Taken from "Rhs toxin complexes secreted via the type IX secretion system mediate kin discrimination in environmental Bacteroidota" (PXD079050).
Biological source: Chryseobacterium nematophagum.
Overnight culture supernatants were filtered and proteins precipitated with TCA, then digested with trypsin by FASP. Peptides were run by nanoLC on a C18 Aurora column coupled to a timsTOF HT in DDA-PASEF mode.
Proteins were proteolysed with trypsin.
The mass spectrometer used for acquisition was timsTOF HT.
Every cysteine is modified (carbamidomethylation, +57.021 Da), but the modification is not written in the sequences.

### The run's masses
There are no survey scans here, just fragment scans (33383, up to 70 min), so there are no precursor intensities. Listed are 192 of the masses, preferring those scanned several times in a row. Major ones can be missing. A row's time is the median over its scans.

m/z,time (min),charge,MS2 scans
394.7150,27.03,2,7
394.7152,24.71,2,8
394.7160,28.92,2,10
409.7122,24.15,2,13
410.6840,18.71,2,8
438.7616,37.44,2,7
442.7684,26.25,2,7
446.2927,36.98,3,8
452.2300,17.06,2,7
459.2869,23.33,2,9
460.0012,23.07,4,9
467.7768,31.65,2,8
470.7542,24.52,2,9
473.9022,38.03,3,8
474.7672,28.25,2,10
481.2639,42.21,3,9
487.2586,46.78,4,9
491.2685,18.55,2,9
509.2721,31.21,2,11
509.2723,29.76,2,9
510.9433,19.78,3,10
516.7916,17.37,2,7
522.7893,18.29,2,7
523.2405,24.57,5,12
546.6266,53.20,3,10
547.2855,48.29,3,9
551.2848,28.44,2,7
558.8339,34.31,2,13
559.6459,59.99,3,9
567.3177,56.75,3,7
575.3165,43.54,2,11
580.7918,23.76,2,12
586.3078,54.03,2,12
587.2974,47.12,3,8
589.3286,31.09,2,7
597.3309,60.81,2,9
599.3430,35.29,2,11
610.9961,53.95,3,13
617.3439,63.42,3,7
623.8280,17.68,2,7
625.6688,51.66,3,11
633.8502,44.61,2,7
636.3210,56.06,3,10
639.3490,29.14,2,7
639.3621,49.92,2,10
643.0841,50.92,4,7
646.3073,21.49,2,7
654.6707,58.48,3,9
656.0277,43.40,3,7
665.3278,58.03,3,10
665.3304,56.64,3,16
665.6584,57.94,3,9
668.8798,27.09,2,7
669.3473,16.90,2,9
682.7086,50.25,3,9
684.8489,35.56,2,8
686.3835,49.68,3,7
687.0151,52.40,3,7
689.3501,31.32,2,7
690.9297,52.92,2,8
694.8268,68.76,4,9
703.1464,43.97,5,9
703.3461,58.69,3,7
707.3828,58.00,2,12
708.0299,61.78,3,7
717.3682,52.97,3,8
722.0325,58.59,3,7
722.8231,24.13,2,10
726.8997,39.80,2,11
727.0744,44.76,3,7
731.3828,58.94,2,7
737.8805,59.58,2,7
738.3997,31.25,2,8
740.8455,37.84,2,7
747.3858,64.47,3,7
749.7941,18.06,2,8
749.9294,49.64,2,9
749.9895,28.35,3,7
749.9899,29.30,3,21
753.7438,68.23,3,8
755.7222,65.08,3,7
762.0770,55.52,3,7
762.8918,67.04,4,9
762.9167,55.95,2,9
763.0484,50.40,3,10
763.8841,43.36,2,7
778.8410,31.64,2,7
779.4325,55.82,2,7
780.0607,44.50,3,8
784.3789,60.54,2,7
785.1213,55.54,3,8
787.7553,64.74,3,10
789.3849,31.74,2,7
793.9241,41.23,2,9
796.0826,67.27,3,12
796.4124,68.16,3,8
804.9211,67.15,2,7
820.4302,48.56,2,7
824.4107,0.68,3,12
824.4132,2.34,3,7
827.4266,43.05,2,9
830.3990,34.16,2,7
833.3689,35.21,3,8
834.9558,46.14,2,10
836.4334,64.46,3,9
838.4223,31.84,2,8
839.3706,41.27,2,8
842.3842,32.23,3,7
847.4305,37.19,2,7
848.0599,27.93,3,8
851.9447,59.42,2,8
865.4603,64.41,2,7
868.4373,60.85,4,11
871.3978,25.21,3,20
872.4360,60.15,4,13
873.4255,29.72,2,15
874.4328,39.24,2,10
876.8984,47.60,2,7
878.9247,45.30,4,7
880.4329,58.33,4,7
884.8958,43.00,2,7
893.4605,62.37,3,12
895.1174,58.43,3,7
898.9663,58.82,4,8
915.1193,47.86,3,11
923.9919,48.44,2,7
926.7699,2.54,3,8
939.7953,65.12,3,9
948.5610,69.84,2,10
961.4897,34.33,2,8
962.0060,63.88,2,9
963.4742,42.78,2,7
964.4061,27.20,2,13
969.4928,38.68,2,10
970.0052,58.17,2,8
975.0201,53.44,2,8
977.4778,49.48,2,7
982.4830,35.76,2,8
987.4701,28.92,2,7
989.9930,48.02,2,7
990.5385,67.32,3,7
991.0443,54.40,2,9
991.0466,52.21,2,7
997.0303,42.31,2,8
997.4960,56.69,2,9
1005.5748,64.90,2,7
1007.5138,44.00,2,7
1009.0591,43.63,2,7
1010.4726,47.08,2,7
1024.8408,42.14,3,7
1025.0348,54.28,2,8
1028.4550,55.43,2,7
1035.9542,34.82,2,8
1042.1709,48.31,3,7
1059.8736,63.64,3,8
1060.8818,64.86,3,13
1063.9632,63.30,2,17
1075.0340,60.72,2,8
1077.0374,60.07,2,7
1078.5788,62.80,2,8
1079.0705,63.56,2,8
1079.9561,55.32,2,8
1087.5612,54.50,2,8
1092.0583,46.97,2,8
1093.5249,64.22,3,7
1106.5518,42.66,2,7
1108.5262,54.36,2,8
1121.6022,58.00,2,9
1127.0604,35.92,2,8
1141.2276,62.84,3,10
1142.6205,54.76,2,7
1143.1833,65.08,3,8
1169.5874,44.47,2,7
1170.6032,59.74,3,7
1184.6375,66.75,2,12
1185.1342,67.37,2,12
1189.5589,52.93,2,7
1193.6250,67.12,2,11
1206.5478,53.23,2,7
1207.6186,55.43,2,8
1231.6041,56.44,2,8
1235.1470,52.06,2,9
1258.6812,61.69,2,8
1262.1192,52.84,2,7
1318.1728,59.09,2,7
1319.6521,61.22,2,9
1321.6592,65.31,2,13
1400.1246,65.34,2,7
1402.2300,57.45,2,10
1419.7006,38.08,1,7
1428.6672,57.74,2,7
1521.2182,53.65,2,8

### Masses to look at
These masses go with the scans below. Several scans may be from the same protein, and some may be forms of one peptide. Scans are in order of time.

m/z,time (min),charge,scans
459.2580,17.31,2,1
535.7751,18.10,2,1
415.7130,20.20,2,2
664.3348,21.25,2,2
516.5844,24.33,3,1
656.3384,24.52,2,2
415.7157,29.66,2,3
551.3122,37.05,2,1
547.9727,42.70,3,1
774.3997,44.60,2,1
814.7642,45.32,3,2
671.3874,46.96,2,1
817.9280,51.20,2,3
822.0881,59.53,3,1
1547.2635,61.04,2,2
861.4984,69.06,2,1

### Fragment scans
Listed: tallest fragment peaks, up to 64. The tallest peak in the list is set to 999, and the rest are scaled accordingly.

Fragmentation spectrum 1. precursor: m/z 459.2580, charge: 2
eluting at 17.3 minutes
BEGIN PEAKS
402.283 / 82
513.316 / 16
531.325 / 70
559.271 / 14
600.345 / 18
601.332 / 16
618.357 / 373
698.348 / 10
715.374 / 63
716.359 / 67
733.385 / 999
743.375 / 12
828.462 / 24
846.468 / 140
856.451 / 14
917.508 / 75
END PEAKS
Best hit: ALDSEKVR (prob. 99%)
Protein: 3-phosphoglycerate dehydrogenase (D1632_09050, A0A3M7LE32)
Fragment ions:
- 402.283: y3
- 531.325: y4
- 618.357: y5
- 733.385: y6
- 846.468: y7
- 513.316: y4-H2O
- 600.345: y5-H2O
- 601.332: y5-NH3
- 715.374: y6-H2O
- 716.359: y6-NH3
- 828.462: y7-H2O
- 917.508: precursor

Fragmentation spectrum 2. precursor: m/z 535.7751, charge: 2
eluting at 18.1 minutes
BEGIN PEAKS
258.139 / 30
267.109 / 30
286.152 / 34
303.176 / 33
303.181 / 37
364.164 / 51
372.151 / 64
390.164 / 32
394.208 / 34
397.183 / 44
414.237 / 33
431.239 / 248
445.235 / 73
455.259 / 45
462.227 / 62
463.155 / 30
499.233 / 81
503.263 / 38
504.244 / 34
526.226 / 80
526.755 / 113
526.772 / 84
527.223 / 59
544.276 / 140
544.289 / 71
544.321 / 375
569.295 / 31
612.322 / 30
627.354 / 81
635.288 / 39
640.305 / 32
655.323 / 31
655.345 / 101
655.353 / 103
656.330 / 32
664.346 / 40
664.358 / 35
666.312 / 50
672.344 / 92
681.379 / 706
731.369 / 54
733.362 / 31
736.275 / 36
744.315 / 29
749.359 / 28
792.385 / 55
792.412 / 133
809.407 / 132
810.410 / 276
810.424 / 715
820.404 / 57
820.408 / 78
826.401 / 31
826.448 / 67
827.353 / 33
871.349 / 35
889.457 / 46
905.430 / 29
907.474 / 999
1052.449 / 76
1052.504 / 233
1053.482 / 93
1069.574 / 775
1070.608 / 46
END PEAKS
Best hit: YPEHLQQR (prob. 99%)
Protein: Aldo/keto reductase (D1632_08255, A0A3M7LDN6)
Fragment ions:
- 303.176: y2
- 431.239: y3
- 544.321: y4
- 681.379: y5
- 810.424: y6
- 907.474: y7
- 390.164: b3
- 527.223: b4
- 640.305: b5
- 286.152: y2-NH3
- 664.358: y5-NH3
- 792.412: y6-H2O
- 889.457: y7-H2O
- 445.235: y7-H2O++
- 372.151: b3-H2O
- 499.233: a4
- 526.772: precursor-H2O++
- 267.109: internal EH
- 364.164: internal PEH
- 733.362: internal PEHLQQ

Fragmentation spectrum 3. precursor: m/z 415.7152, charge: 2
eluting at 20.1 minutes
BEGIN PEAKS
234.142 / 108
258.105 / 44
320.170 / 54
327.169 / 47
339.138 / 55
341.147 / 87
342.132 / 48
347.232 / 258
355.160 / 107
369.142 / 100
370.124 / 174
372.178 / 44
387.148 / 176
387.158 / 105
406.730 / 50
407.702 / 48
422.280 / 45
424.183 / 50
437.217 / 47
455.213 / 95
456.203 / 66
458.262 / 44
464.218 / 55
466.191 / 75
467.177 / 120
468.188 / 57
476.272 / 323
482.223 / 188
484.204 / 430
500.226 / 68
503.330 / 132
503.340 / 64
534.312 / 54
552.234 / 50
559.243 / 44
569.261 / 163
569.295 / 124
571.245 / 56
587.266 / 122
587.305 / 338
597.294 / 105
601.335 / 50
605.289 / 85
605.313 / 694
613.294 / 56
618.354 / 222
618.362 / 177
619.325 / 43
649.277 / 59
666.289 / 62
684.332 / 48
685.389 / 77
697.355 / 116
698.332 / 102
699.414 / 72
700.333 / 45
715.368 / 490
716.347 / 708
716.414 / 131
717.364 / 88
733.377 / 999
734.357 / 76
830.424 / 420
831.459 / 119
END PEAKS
Best hit: no peptide assigned

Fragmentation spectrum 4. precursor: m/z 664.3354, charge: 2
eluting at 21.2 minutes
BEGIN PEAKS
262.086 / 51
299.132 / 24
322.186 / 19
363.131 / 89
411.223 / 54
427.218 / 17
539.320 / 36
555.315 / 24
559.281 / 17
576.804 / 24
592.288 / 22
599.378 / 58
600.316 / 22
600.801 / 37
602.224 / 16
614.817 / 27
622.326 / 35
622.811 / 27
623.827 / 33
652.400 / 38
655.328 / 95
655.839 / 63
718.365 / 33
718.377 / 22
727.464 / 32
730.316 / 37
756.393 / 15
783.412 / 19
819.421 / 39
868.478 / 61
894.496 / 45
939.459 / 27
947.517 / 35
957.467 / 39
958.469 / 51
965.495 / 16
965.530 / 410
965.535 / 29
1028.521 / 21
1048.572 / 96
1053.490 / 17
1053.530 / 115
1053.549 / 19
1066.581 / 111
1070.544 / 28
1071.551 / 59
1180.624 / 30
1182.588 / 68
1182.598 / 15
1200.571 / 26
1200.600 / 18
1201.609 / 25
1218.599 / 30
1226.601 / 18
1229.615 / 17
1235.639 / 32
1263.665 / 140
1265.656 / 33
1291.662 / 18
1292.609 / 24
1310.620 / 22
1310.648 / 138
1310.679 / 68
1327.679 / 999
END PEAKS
Best hit: M[Oxidation]NTPSELKYTK (prob. 99%)
Protein: Glycine cleavage system H protein (gcvH, A0A3M7LE55)
Fragment ions:
- 411.223: y3
- 539.320: y4
- 652.400: y5
- 868.478: y7
- 965.530: y8
- 1066.581: y9
- 1180.624: y10
- 262.086: b2
- 363.131: b3
- 947.517: y8-H2O
- 1048.572: y9-H2O
- 655.328: precursor-H2O++
- 427.218: internal PSEL
- 555.315: internal PSELK
- 718.377: internal PSELKY

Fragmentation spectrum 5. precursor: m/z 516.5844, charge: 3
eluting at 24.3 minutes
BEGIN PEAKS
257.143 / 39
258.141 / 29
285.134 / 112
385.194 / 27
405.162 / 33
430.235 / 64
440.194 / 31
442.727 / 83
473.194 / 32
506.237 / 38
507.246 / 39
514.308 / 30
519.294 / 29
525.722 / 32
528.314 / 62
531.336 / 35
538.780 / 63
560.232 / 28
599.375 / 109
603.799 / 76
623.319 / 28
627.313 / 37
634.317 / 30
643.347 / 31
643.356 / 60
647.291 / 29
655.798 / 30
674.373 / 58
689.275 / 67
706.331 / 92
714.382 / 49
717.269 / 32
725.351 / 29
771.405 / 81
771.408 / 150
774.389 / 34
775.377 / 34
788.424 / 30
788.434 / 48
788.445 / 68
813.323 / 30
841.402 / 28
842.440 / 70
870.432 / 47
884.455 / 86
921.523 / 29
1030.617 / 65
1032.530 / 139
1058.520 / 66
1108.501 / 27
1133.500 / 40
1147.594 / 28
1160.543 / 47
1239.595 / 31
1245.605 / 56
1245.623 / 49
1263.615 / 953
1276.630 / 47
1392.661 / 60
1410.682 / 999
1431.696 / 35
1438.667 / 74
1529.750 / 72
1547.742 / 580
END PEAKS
Best hit: HFGMSEAGAESIRR (prob. 99%)
Protein: Aldo/keto reductase (D1632_08255, A0A3M7LDN6)
Fragment ions:
- 531.336: y4
- 788.434: y7
- 430.235: y8++
- 603.799: y11++
- 1263.615: y12
- 1410.682: y13
- 285.134: b2
- 473.194: b4
- 560.232: b5
- 689.275: b6
- 514.308: y4-NH3
- 643.356: y5-NH3
- 714.382: y6-NH3
- 771.408: y7-NH3
- 842.440: y8-NH3
- 1058.520: y10-NH3
- 1245.605: y12-H2O
- 1392.661: y13-H2O
- 257.143: a2
- 1547.742: precursor

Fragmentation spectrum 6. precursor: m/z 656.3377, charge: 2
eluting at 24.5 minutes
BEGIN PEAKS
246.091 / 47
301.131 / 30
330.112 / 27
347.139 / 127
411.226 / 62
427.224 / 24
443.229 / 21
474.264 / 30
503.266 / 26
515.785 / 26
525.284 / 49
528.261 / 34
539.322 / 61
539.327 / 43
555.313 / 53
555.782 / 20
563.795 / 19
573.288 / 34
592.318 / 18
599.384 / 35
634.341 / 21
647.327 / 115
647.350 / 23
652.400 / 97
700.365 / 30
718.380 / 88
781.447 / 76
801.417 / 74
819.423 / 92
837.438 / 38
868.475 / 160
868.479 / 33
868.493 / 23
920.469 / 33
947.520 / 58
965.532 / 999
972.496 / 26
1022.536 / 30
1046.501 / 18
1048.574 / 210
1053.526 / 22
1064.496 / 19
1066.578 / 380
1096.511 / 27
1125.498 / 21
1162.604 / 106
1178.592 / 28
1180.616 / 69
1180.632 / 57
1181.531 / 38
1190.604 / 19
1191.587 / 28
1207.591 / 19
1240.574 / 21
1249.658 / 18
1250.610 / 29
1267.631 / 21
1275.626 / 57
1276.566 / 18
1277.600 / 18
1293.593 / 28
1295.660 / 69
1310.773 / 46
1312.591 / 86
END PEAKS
Against scan 4, the neutral mass is about 16.00 Da lighter. Recurring here: scan 4's y3, y4, y5, y7, y8, y9 and y10. Moved by the same mass: that scan's b2 to 246.091, b3 to 347.139.
Best hit: MNTPSELKYTK (prob. 99%)
Protein: Glycine cleavage system H protein (gcvH, A0A3M7LE55)
Fragment ions:
- 411.226: y3
- 539.322: y4
- 652.400: y5
- 781.447: y6
- 868.479: y7
- 965.532: y8
- 1066.578: y9
- 1180.616: y10
- 246.091: b2
- 347.139: b3
- 947.520: y8-H2O
- 474.264: y8-H2O++
- 1048.574: y9-H2O
- 525.284: y9-NH3++
- 1162.604: y10-H2O
- 330.112: b3-NH3
- 1046.501: b9-H2O
- 647.327: precursor-H2O++
- 555.313: internal PSELK
- 718.380: internal PSELKY

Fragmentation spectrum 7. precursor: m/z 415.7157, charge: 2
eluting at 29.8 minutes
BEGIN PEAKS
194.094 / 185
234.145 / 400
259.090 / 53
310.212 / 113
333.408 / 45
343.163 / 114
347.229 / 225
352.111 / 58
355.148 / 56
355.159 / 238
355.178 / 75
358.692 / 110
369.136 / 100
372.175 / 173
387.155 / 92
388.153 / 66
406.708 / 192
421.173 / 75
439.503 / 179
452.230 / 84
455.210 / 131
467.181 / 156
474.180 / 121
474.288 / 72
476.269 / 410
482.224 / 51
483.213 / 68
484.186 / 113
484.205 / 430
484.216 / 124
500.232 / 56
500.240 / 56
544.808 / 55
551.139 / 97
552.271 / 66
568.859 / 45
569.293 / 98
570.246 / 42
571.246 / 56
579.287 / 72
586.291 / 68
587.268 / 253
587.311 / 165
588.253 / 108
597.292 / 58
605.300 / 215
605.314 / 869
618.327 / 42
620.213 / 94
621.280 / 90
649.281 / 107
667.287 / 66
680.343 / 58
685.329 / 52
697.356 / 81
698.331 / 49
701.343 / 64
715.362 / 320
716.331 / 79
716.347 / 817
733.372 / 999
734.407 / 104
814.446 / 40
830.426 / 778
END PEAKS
Best hit: none found

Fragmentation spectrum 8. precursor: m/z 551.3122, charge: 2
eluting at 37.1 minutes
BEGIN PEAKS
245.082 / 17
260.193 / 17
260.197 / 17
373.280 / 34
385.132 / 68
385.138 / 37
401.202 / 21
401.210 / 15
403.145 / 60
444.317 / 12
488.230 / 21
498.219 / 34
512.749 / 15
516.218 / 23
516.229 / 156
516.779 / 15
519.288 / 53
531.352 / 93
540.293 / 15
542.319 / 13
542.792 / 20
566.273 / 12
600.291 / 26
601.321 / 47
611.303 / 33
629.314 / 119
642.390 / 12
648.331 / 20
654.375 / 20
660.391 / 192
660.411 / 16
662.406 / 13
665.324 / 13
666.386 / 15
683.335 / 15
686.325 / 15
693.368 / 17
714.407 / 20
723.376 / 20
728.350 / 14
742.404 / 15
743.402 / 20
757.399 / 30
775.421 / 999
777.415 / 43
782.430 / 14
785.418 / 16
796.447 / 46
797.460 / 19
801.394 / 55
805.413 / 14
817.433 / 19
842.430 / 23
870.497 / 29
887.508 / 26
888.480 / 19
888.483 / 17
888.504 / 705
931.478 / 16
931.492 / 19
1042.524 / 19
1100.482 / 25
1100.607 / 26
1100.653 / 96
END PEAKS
Best hit: GGVIDESALIK (prob. 99%)
Protein: 3-phosphoglycerate dehydrogenase (D1632_09050, A0A3M7LE32)
Fragment ions:
- 260.197: y2
- 373.280: y3
- 444.317: y4
- 531.352: y5
- 660.391: y6
- 775.421: y7
- 888.504: y8
- 842.430: b9
- 642.390: y6-H2O
- 757.399: y7-H2O
- 870.497: y8-H2O
- 542.792: precursor-NH3++
- 401.202: internal ESAL
- 403.145: internal DESA

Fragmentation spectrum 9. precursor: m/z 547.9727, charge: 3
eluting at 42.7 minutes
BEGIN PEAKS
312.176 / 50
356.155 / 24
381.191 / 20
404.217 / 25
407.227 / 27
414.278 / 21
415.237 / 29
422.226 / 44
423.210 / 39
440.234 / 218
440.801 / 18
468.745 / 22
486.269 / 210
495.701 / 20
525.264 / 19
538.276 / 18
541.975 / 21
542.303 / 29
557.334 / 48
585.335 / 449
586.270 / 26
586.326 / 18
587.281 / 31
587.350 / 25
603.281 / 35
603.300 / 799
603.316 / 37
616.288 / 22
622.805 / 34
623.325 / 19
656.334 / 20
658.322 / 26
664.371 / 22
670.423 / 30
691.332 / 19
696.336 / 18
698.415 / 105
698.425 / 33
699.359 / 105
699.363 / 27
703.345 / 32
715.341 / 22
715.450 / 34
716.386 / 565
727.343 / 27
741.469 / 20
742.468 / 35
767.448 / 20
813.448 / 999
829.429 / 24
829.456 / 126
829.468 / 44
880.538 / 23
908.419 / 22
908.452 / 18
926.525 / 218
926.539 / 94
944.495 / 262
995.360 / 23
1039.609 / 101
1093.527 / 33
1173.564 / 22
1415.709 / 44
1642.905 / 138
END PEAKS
Best hit: LRTDVIDILYQHR (prob. 99%)
Protein: Aldo/keto reductase (D1632_08255, A0A3M7LDN6)
Fragment ions:
- 312.176: y2
- 440.234: y3
- 603.300: y4
- 716.386: y5
- 829.468: y6
- 415.237: y6++
- 944.495: y7
- 486.269: b4
- 585.335: b5
- 698.415: b6
- 813.448: b7
- 407.227: b7++
- 926.525: b8
- 1039.609: b9
- 422.226: y3-H2O
- 423.210: y3-NH3
- 586.270: y4-NH3
- 699.359: y5-NH3
- 670.423: a6
- 541.975: precursor-H2O+++
- 542.303: precursor-NH3+++

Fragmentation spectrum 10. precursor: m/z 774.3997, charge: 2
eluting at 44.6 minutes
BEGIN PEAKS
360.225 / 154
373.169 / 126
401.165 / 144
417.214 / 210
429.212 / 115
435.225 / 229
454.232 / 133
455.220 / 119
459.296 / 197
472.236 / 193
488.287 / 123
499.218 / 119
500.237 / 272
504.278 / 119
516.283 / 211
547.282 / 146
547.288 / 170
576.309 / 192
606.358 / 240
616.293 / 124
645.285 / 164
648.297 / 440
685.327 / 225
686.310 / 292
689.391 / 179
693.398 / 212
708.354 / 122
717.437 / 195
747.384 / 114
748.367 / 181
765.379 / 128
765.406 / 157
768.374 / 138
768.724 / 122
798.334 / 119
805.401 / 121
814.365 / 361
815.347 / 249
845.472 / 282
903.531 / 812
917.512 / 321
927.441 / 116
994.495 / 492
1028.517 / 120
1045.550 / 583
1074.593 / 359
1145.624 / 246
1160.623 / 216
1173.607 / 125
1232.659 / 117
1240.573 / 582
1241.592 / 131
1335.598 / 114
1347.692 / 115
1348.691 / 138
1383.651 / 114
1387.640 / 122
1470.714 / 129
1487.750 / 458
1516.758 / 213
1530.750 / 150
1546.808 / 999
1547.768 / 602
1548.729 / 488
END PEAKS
Best hit: VTDASGNPLSFVVNK (prob. 90%)
Protein: M1 family peptidase (D1632_16960, A0A3M7L8X1)
Fragment ions:
- 360.225: y3
- 459.296: y4
- 606.358: y5
- 693.398: y6
- 903.531: y8
- 1074.593: y10
- 1232.659: y12
- 1347.692: y13
- 645.285: b7
- 765.406: precursor-H2O++
- 1348.691: y13 isotope
Probably mixed in: VGDEVEAEVLTLDR (2+), giving b4 401.165, b5 500.237, y4 504.278, y7 845.472, y9 1045.550

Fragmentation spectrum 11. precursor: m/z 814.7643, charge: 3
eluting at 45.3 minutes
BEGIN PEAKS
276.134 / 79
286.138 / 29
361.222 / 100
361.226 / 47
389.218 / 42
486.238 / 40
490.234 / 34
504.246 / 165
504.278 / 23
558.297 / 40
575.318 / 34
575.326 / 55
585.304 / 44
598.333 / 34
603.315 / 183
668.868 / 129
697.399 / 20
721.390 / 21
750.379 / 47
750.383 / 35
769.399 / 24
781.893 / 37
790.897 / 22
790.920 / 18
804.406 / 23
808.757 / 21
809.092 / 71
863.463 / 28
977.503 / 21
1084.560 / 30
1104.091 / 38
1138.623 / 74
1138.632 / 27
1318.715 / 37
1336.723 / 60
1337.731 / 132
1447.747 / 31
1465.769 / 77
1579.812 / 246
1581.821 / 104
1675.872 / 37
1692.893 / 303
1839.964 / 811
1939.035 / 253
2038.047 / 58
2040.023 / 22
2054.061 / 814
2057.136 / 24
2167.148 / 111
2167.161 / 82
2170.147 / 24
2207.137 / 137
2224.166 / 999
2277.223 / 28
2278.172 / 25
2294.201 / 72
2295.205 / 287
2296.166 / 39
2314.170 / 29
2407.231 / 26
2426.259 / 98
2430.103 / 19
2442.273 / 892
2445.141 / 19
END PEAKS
Best hit: FAGLDVFINEPTPSKEVLNHSK (prob. 99%)
Protein: 3-phosphoglycerate dehydrogenase (D1632_09050, A0A3M7LE32)
Fragment ions:
- 598.333: y5
- 697.399: y6
- 1138.623: y10
- 1336.723: y12
- 668.868: y12++
- 1465.769: y13
- 1579.812: y14
- 1692.893: y15
- 1839.964: y16
- 1939.035: y17
- 2054.061: y18
- 2167.148: y19
- 2224.166: y20
- 2295.205: y21
- 276.134: b3
- 389.218: b4
- 504.246: b5
- 603.315: b6
- 750.383: b7
- 863.463: b8
- 977.503: b9
- 2296.166: b21
- 1318.715: y12-H2O
- 1447.747: y13-H2O
- 781.893: y14-NH3++
- 1675.872: y15-NH3
- 2207.137: y20-NH3
- 486.238: b5-H2O
- 585.304: b6-H2O
- 2278.172: b21-H2O
- 361.222: a4
- 575.318: a6
- 808.757: precursor-H2O+++
- 809.092: precursor-NH3+++
- 2442.273: precursor
- 286.138: internal GLD

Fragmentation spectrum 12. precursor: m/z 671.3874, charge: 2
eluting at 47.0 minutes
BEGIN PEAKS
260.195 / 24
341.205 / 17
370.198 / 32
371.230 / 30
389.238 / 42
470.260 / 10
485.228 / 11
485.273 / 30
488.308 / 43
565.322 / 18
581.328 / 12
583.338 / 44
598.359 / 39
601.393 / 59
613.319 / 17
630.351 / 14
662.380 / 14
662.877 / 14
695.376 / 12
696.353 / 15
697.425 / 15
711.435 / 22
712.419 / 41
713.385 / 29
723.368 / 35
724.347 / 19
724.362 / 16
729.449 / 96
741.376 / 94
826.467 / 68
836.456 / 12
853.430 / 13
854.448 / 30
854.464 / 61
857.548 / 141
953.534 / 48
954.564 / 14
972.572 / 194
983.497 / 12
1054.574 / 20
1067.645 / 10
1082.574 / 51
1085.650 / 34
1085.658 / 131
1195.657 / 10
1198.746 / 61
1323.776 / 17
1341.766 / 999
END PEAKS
Best hit: KNEPKGSIVEIK (prob. 90%)
Protein: Histidine kinase domain-containing protein (D1632_09660, A0A3M7LCU7)
Fragment ions:
- 260.195: y2
- 389.238: y3
- 488.308: y4
- 601.393: y5
- 741.376: b7
- 854.464: b8
- 953.534: b9
- 1082.574: b10
- 1195.657: b11
- 371.230: y3-H2O
- 723.368: b7-H2O
- 724.362: b7-NH3
- 836.456: b8-H2O
- 713.385: a7
- 826.467: a8
- 1054.574: a10
- 662.380: precursor-H2O++
- 662.877: precursor-NH3++
- 1341.766: precursor

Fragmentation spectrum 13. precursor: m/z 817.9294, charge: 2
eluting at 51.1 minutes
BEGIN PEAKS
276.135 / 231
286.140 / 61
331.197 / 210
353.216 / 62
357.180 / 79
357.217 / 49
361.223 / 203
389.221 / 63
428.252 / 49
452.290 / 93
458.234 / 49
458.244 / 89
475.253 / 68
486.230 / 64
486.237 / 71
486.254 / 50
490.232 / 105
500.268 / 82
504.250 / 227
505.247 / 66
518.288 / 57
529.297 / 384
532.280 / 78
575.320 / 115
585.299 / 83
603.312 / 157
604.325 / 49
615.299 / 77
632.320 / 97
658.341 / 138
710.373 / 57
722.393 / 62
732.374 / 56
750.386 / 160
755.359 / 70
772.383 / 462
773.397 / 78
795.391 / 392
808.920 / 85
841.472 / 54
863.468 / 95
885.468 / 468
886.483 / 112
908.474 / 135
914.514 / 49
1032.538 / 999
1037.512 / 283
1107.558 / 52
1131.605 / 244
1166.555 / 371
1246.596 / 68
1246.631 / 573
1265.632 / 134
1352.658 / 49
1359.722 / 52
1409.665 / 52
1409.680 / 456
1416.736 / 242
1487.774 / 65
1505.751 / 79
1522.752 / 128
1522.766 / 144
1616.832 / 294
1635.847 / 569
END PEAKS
Compared with scan 11, this peptide measures about 807.43 Da lighter. Recurring here: scan 11's b3, b4, b5, b6, b7 and b8. Moved by the same mass: that scan's y10 to 331.197 (y3 here), y12 to 529.297 (y5 here), y13 to 658.341 (y6 here), y14 to 772.383 (y7 here), y15 to 885.468 (y8 here).
Best hit: FAGLDVFINEPTPSK (prob. 99%)
Protein: 3-phosphoglycerate dehydrogenase (D1632_09050, A0A3M7LE32)
Fragment ions:
- 331.197: y3
- 529.297: y5
- 658.341: y6
- 772.383: y7
- 885.468: y8
- 1032.538: y9
- 1131.605: y10
- 1246.631: y11
- 1359.722: y12
- 1416.736: y13
- 1487.774: y14
- 276.135: b3
- 389.221: b4
- 504.250: b5
- 603.312: b6
- 750.386: b7
- 863.468: b8
- 755.359: y7-NH3
- 615.299: y11-NH3++
- 486.237: b5-H2O
- 585.299: b6-H2O
- 732.374: b7-H2O
- 361.223: a4
- 575.320: a6
- 808.920: precursor-H2O++
- 286.140: internal GLD
- 357.180: internal INE
- 475.253: internal LDVF
Probably mixed in: IIGSVEELYNEIEK (2+), giving y6 795.391, b8 841.472, y7 908.474, y8 1037.512, y9 1166.555, y10 1265.632, y11 1352.658, y12 1409.680, y13 1522.766

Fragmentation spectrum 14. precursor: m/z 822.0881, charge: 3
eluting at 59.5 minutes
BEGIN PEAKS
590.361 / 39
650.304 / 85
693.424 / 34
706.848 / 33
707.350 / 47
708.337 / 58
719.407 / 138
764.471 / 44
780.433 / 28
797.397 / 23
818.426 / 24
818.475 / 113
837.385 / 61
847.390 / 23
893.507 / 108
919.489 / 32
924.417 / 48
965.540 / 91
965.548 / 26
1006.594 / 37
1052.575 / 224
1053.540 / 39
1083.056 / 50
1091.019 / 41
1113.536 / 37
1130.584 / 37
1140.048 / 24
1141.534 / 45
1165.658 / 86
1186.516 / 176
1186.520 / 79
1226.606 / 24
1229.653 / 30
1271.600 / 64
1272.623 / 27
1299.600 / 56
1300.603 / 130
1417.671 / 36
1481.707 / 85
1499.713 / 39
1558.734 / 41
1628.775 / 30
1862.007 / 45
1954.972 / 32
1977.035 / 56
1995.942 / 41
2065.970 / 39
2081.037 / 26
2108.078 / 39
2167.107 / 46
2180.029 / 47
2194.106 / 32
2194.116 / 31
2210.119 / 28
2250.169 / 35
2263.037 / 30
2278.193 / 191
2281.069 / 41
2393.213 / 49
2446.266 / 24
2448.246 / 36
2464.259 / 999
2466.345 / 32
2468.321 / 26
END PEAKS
Best hit: ADLGMDSRPENIISFVESSLKR (prob. 99%)
Protein: Aldo/keto reductase (D1632_08255, A0A3M7LDN6)
Fragment ions:
- 590.361: y5
- 719.407: y6
- 818.475: y7
- 965.540: y8
- 1052.575: y9
- 1165.658: y10
- 1862.007: y16
- 1977.035: y17
- 2108.078: y18
- 1083.056: y19++
- 2278.193: y20
- 2393.213: y21
- 1186.516: b11
- 1299.600: b12
- 650.304: b12++
- 706.848: b13++
- 1499.713: b14
- 1130.584: y20-H2O++
- 1481.707: b14-H2O
- 1628.775: b15-H2O
- 1271.600: a12
- 2464.259: precursor
- 707.350: b13++ isotope
Probably mixed in: IPNIIAAAEITNADAIHPGYGFLSENANFSR (4+), giving b8 764.471, y7 837.385, b9 893.507, y8 924.417, b10 1006.594, y14 1558.734, y19 2065.970, y20 2180.029, b22 2250.169, y21 2281.069

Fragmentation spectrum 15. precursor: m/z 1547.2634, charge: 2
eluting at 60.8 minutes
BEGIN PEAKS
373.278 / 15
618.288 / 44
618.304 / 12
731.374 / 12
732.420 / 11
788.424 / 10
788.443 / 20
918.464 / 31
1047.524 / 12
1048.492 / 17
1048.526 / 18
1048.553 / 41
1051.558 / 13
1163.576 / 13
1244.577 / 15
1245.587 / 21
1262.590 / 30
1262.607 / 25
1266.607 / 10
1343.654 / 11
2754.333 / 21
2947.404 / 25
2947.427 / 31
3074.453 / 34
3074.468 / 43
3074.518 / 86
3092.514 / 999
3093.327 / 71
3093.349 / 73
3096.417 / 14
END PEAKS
Best hit: VIEFNSDLESQPELLNTDPYGDGWIIK picked at isotope +1 (prob. 70%); else VIEFNSDLESQPELLN[Deamidated]TDPYGDGWIIK (prob. 15%)
Deamidation and a 13C precursor both add about 1 Da.
Protein: Glycine cleavage system H protein (gcvH, A0A3M7LE55)
Fragment ions for the first candidate:
- 373.278: y3
- 788.424: y7
- 1048.553: y9
- 1163.576: y10
- 1245.587: y22++
- 918.464: b8
- 1262.590: b11
- 1244.577: b11-H2O
- 3092.514: precursor

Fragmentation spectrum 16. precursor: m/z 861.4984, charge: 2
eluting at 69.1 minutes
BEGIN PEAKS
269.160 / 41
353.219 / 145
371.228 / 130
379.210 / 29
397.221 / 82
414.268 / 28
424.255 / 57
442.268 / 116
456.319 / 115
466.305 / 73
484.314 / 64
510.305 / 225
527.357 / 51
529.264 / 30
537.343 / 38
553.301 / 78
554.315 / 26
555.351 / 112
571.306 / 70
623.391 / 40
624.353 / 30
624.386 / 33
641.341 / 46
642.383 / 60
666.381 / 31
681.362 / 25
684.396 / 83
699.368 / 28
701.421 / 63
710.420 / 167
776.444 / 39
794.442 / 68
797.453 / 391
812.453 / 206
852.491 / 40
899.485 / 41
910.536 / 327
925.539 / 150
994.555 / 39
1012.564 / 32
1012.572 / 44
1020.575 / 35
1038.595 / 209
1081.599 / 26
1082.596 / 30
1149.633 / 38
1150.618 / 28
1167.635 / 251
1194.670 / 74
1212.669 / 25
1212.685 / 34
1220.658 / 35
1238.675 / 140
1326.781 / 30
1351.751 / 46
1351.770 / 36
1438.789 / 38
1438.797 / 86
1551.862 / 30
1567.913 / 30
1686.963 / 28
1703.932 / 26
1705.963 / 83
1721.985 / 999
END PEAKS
Best hit: IGLSLAEQISSILQIH (prob. 99%)
Protein: 3-phosphoglycerate dehydrogenase (D1632_09050, A0A3M7LE32)
Fragment ions:
- 269.160: y2
- 397.221: y3
- 510.305: y4
- 623.391: y5
- 710.420: y6
- 797.453: y7
- 910.536: y8
- 1038.595: y9
- 1167.635: y10
- 1238.675: y11
- 1351.751: y12
- 1438.789: y13
- 1551.862: y14
- 776.444: y14++
- 371.228: b4
- 484.314: b5
- 555.351: b6
- 684.396: b7
- 812.453: b8
- 925.539: b9
- 1012.564: b10
- 1212.685: b12
- 379.210: y3-H2O
- 1020.575: y9-H2O
- 1149.633: y10-H2O
- 1150.618: y10-NH3
- 1220.658: y11-H2O
- 353.219: b4-H2O
- 466.305: b5-H2O
- 537.343: b6-H2O
- 666.381: b7-H2O
- 794.442: b8-H2O
- 994.555: b10-H2O
- 1081.599: b11-H2O
- 1194.670: b12-H2O
- 456.319: a5
- 527.357: a6
- 852.491: precursor-H2O++
- 1721.985: precursor
- 442.268: internal SILQ
- 1082.596: b11-H2O isotope

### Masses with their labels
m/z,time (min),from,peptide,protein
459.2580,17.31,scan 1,ALDSEKVR,3-phosphoglycerate dehydrogenase (A0A3M7LE32)
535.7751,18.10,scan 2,YPEHLQQR,Aldo/keto reductase (A0A3M7LDN6)
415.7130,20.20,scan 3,no label,-
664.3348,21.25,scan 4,M[Oxidation]NTPSELKYTK,gcvH
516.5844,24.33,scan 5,HFGMSEAGAESIRR,Aldo/keto reductase (A0A3M7LDN6)
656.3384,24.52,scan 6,MNTPSELKYTK,gcvH
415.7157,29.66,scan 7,no label,-
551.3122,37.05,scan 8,GGVIDESALIK,3-phosphoglycerate dehydrogenase (A0A3M7LE32)
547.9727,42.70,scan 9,LRTDVIDILYQHR,Aldo/keto reductase (A0A3M7LDN6)
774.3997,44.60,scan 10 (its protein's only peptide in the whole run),VTDASGNPLSFVVNK,M1 family peptidase (A0A3M7L8X1) (rests on one peptide)
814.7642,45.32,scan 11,FAGLDVFINEPTPSKEVLNHSK,3-phosphoglycerate dehydrogenase (A0A3M7LE32)
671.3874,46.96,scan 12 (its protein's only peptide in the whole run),KNEPKGSIVEIK,Histidine kinase domain-containing protein (A0A3M7LCU7) (rests on one peptide)
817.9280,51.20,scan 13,FAGLDVFINEPTPSK,3-phosphoglycerate dehydrogenase (A0A3M7LE32)
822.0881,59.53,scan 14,ADLGMDSRPENIISFVESSLKR,Aldo/keto reductase (A0A3M7LDN6)
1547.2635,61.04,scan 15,VIEFNSDLESQPELLNTDPYGDGWIIK picked at isotope +1 (uncertain),gcvH
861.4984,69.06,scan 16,IGLSLAEQISSILQIH,3-phosphoglycerate dehydrogenase (A0A3M7LE32)

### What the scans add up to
- Scans 1, 8, 11, 13 and 16: 5 peptides of 3-phosphoglycerate dehydrogenase (D1632_09050, A0A3M7LE32). These scans cover residues 246-286 and 304-319 of its 319 residues.
- Scans 2, 5, 9 and 14: 4 peptides of Aldo/keto reductase (D1632_08255, A0A3M7LDN6). These scans cover residues 90-124, 149-162 and 317-324 of its 327 residues.
- Scans 4, 6 and 15: 2 peptides of Glycine cleavage system H protein (gcvH, A0A3M7LE55). These scans cover residues 1-11 and 76-102 of its 125 residues.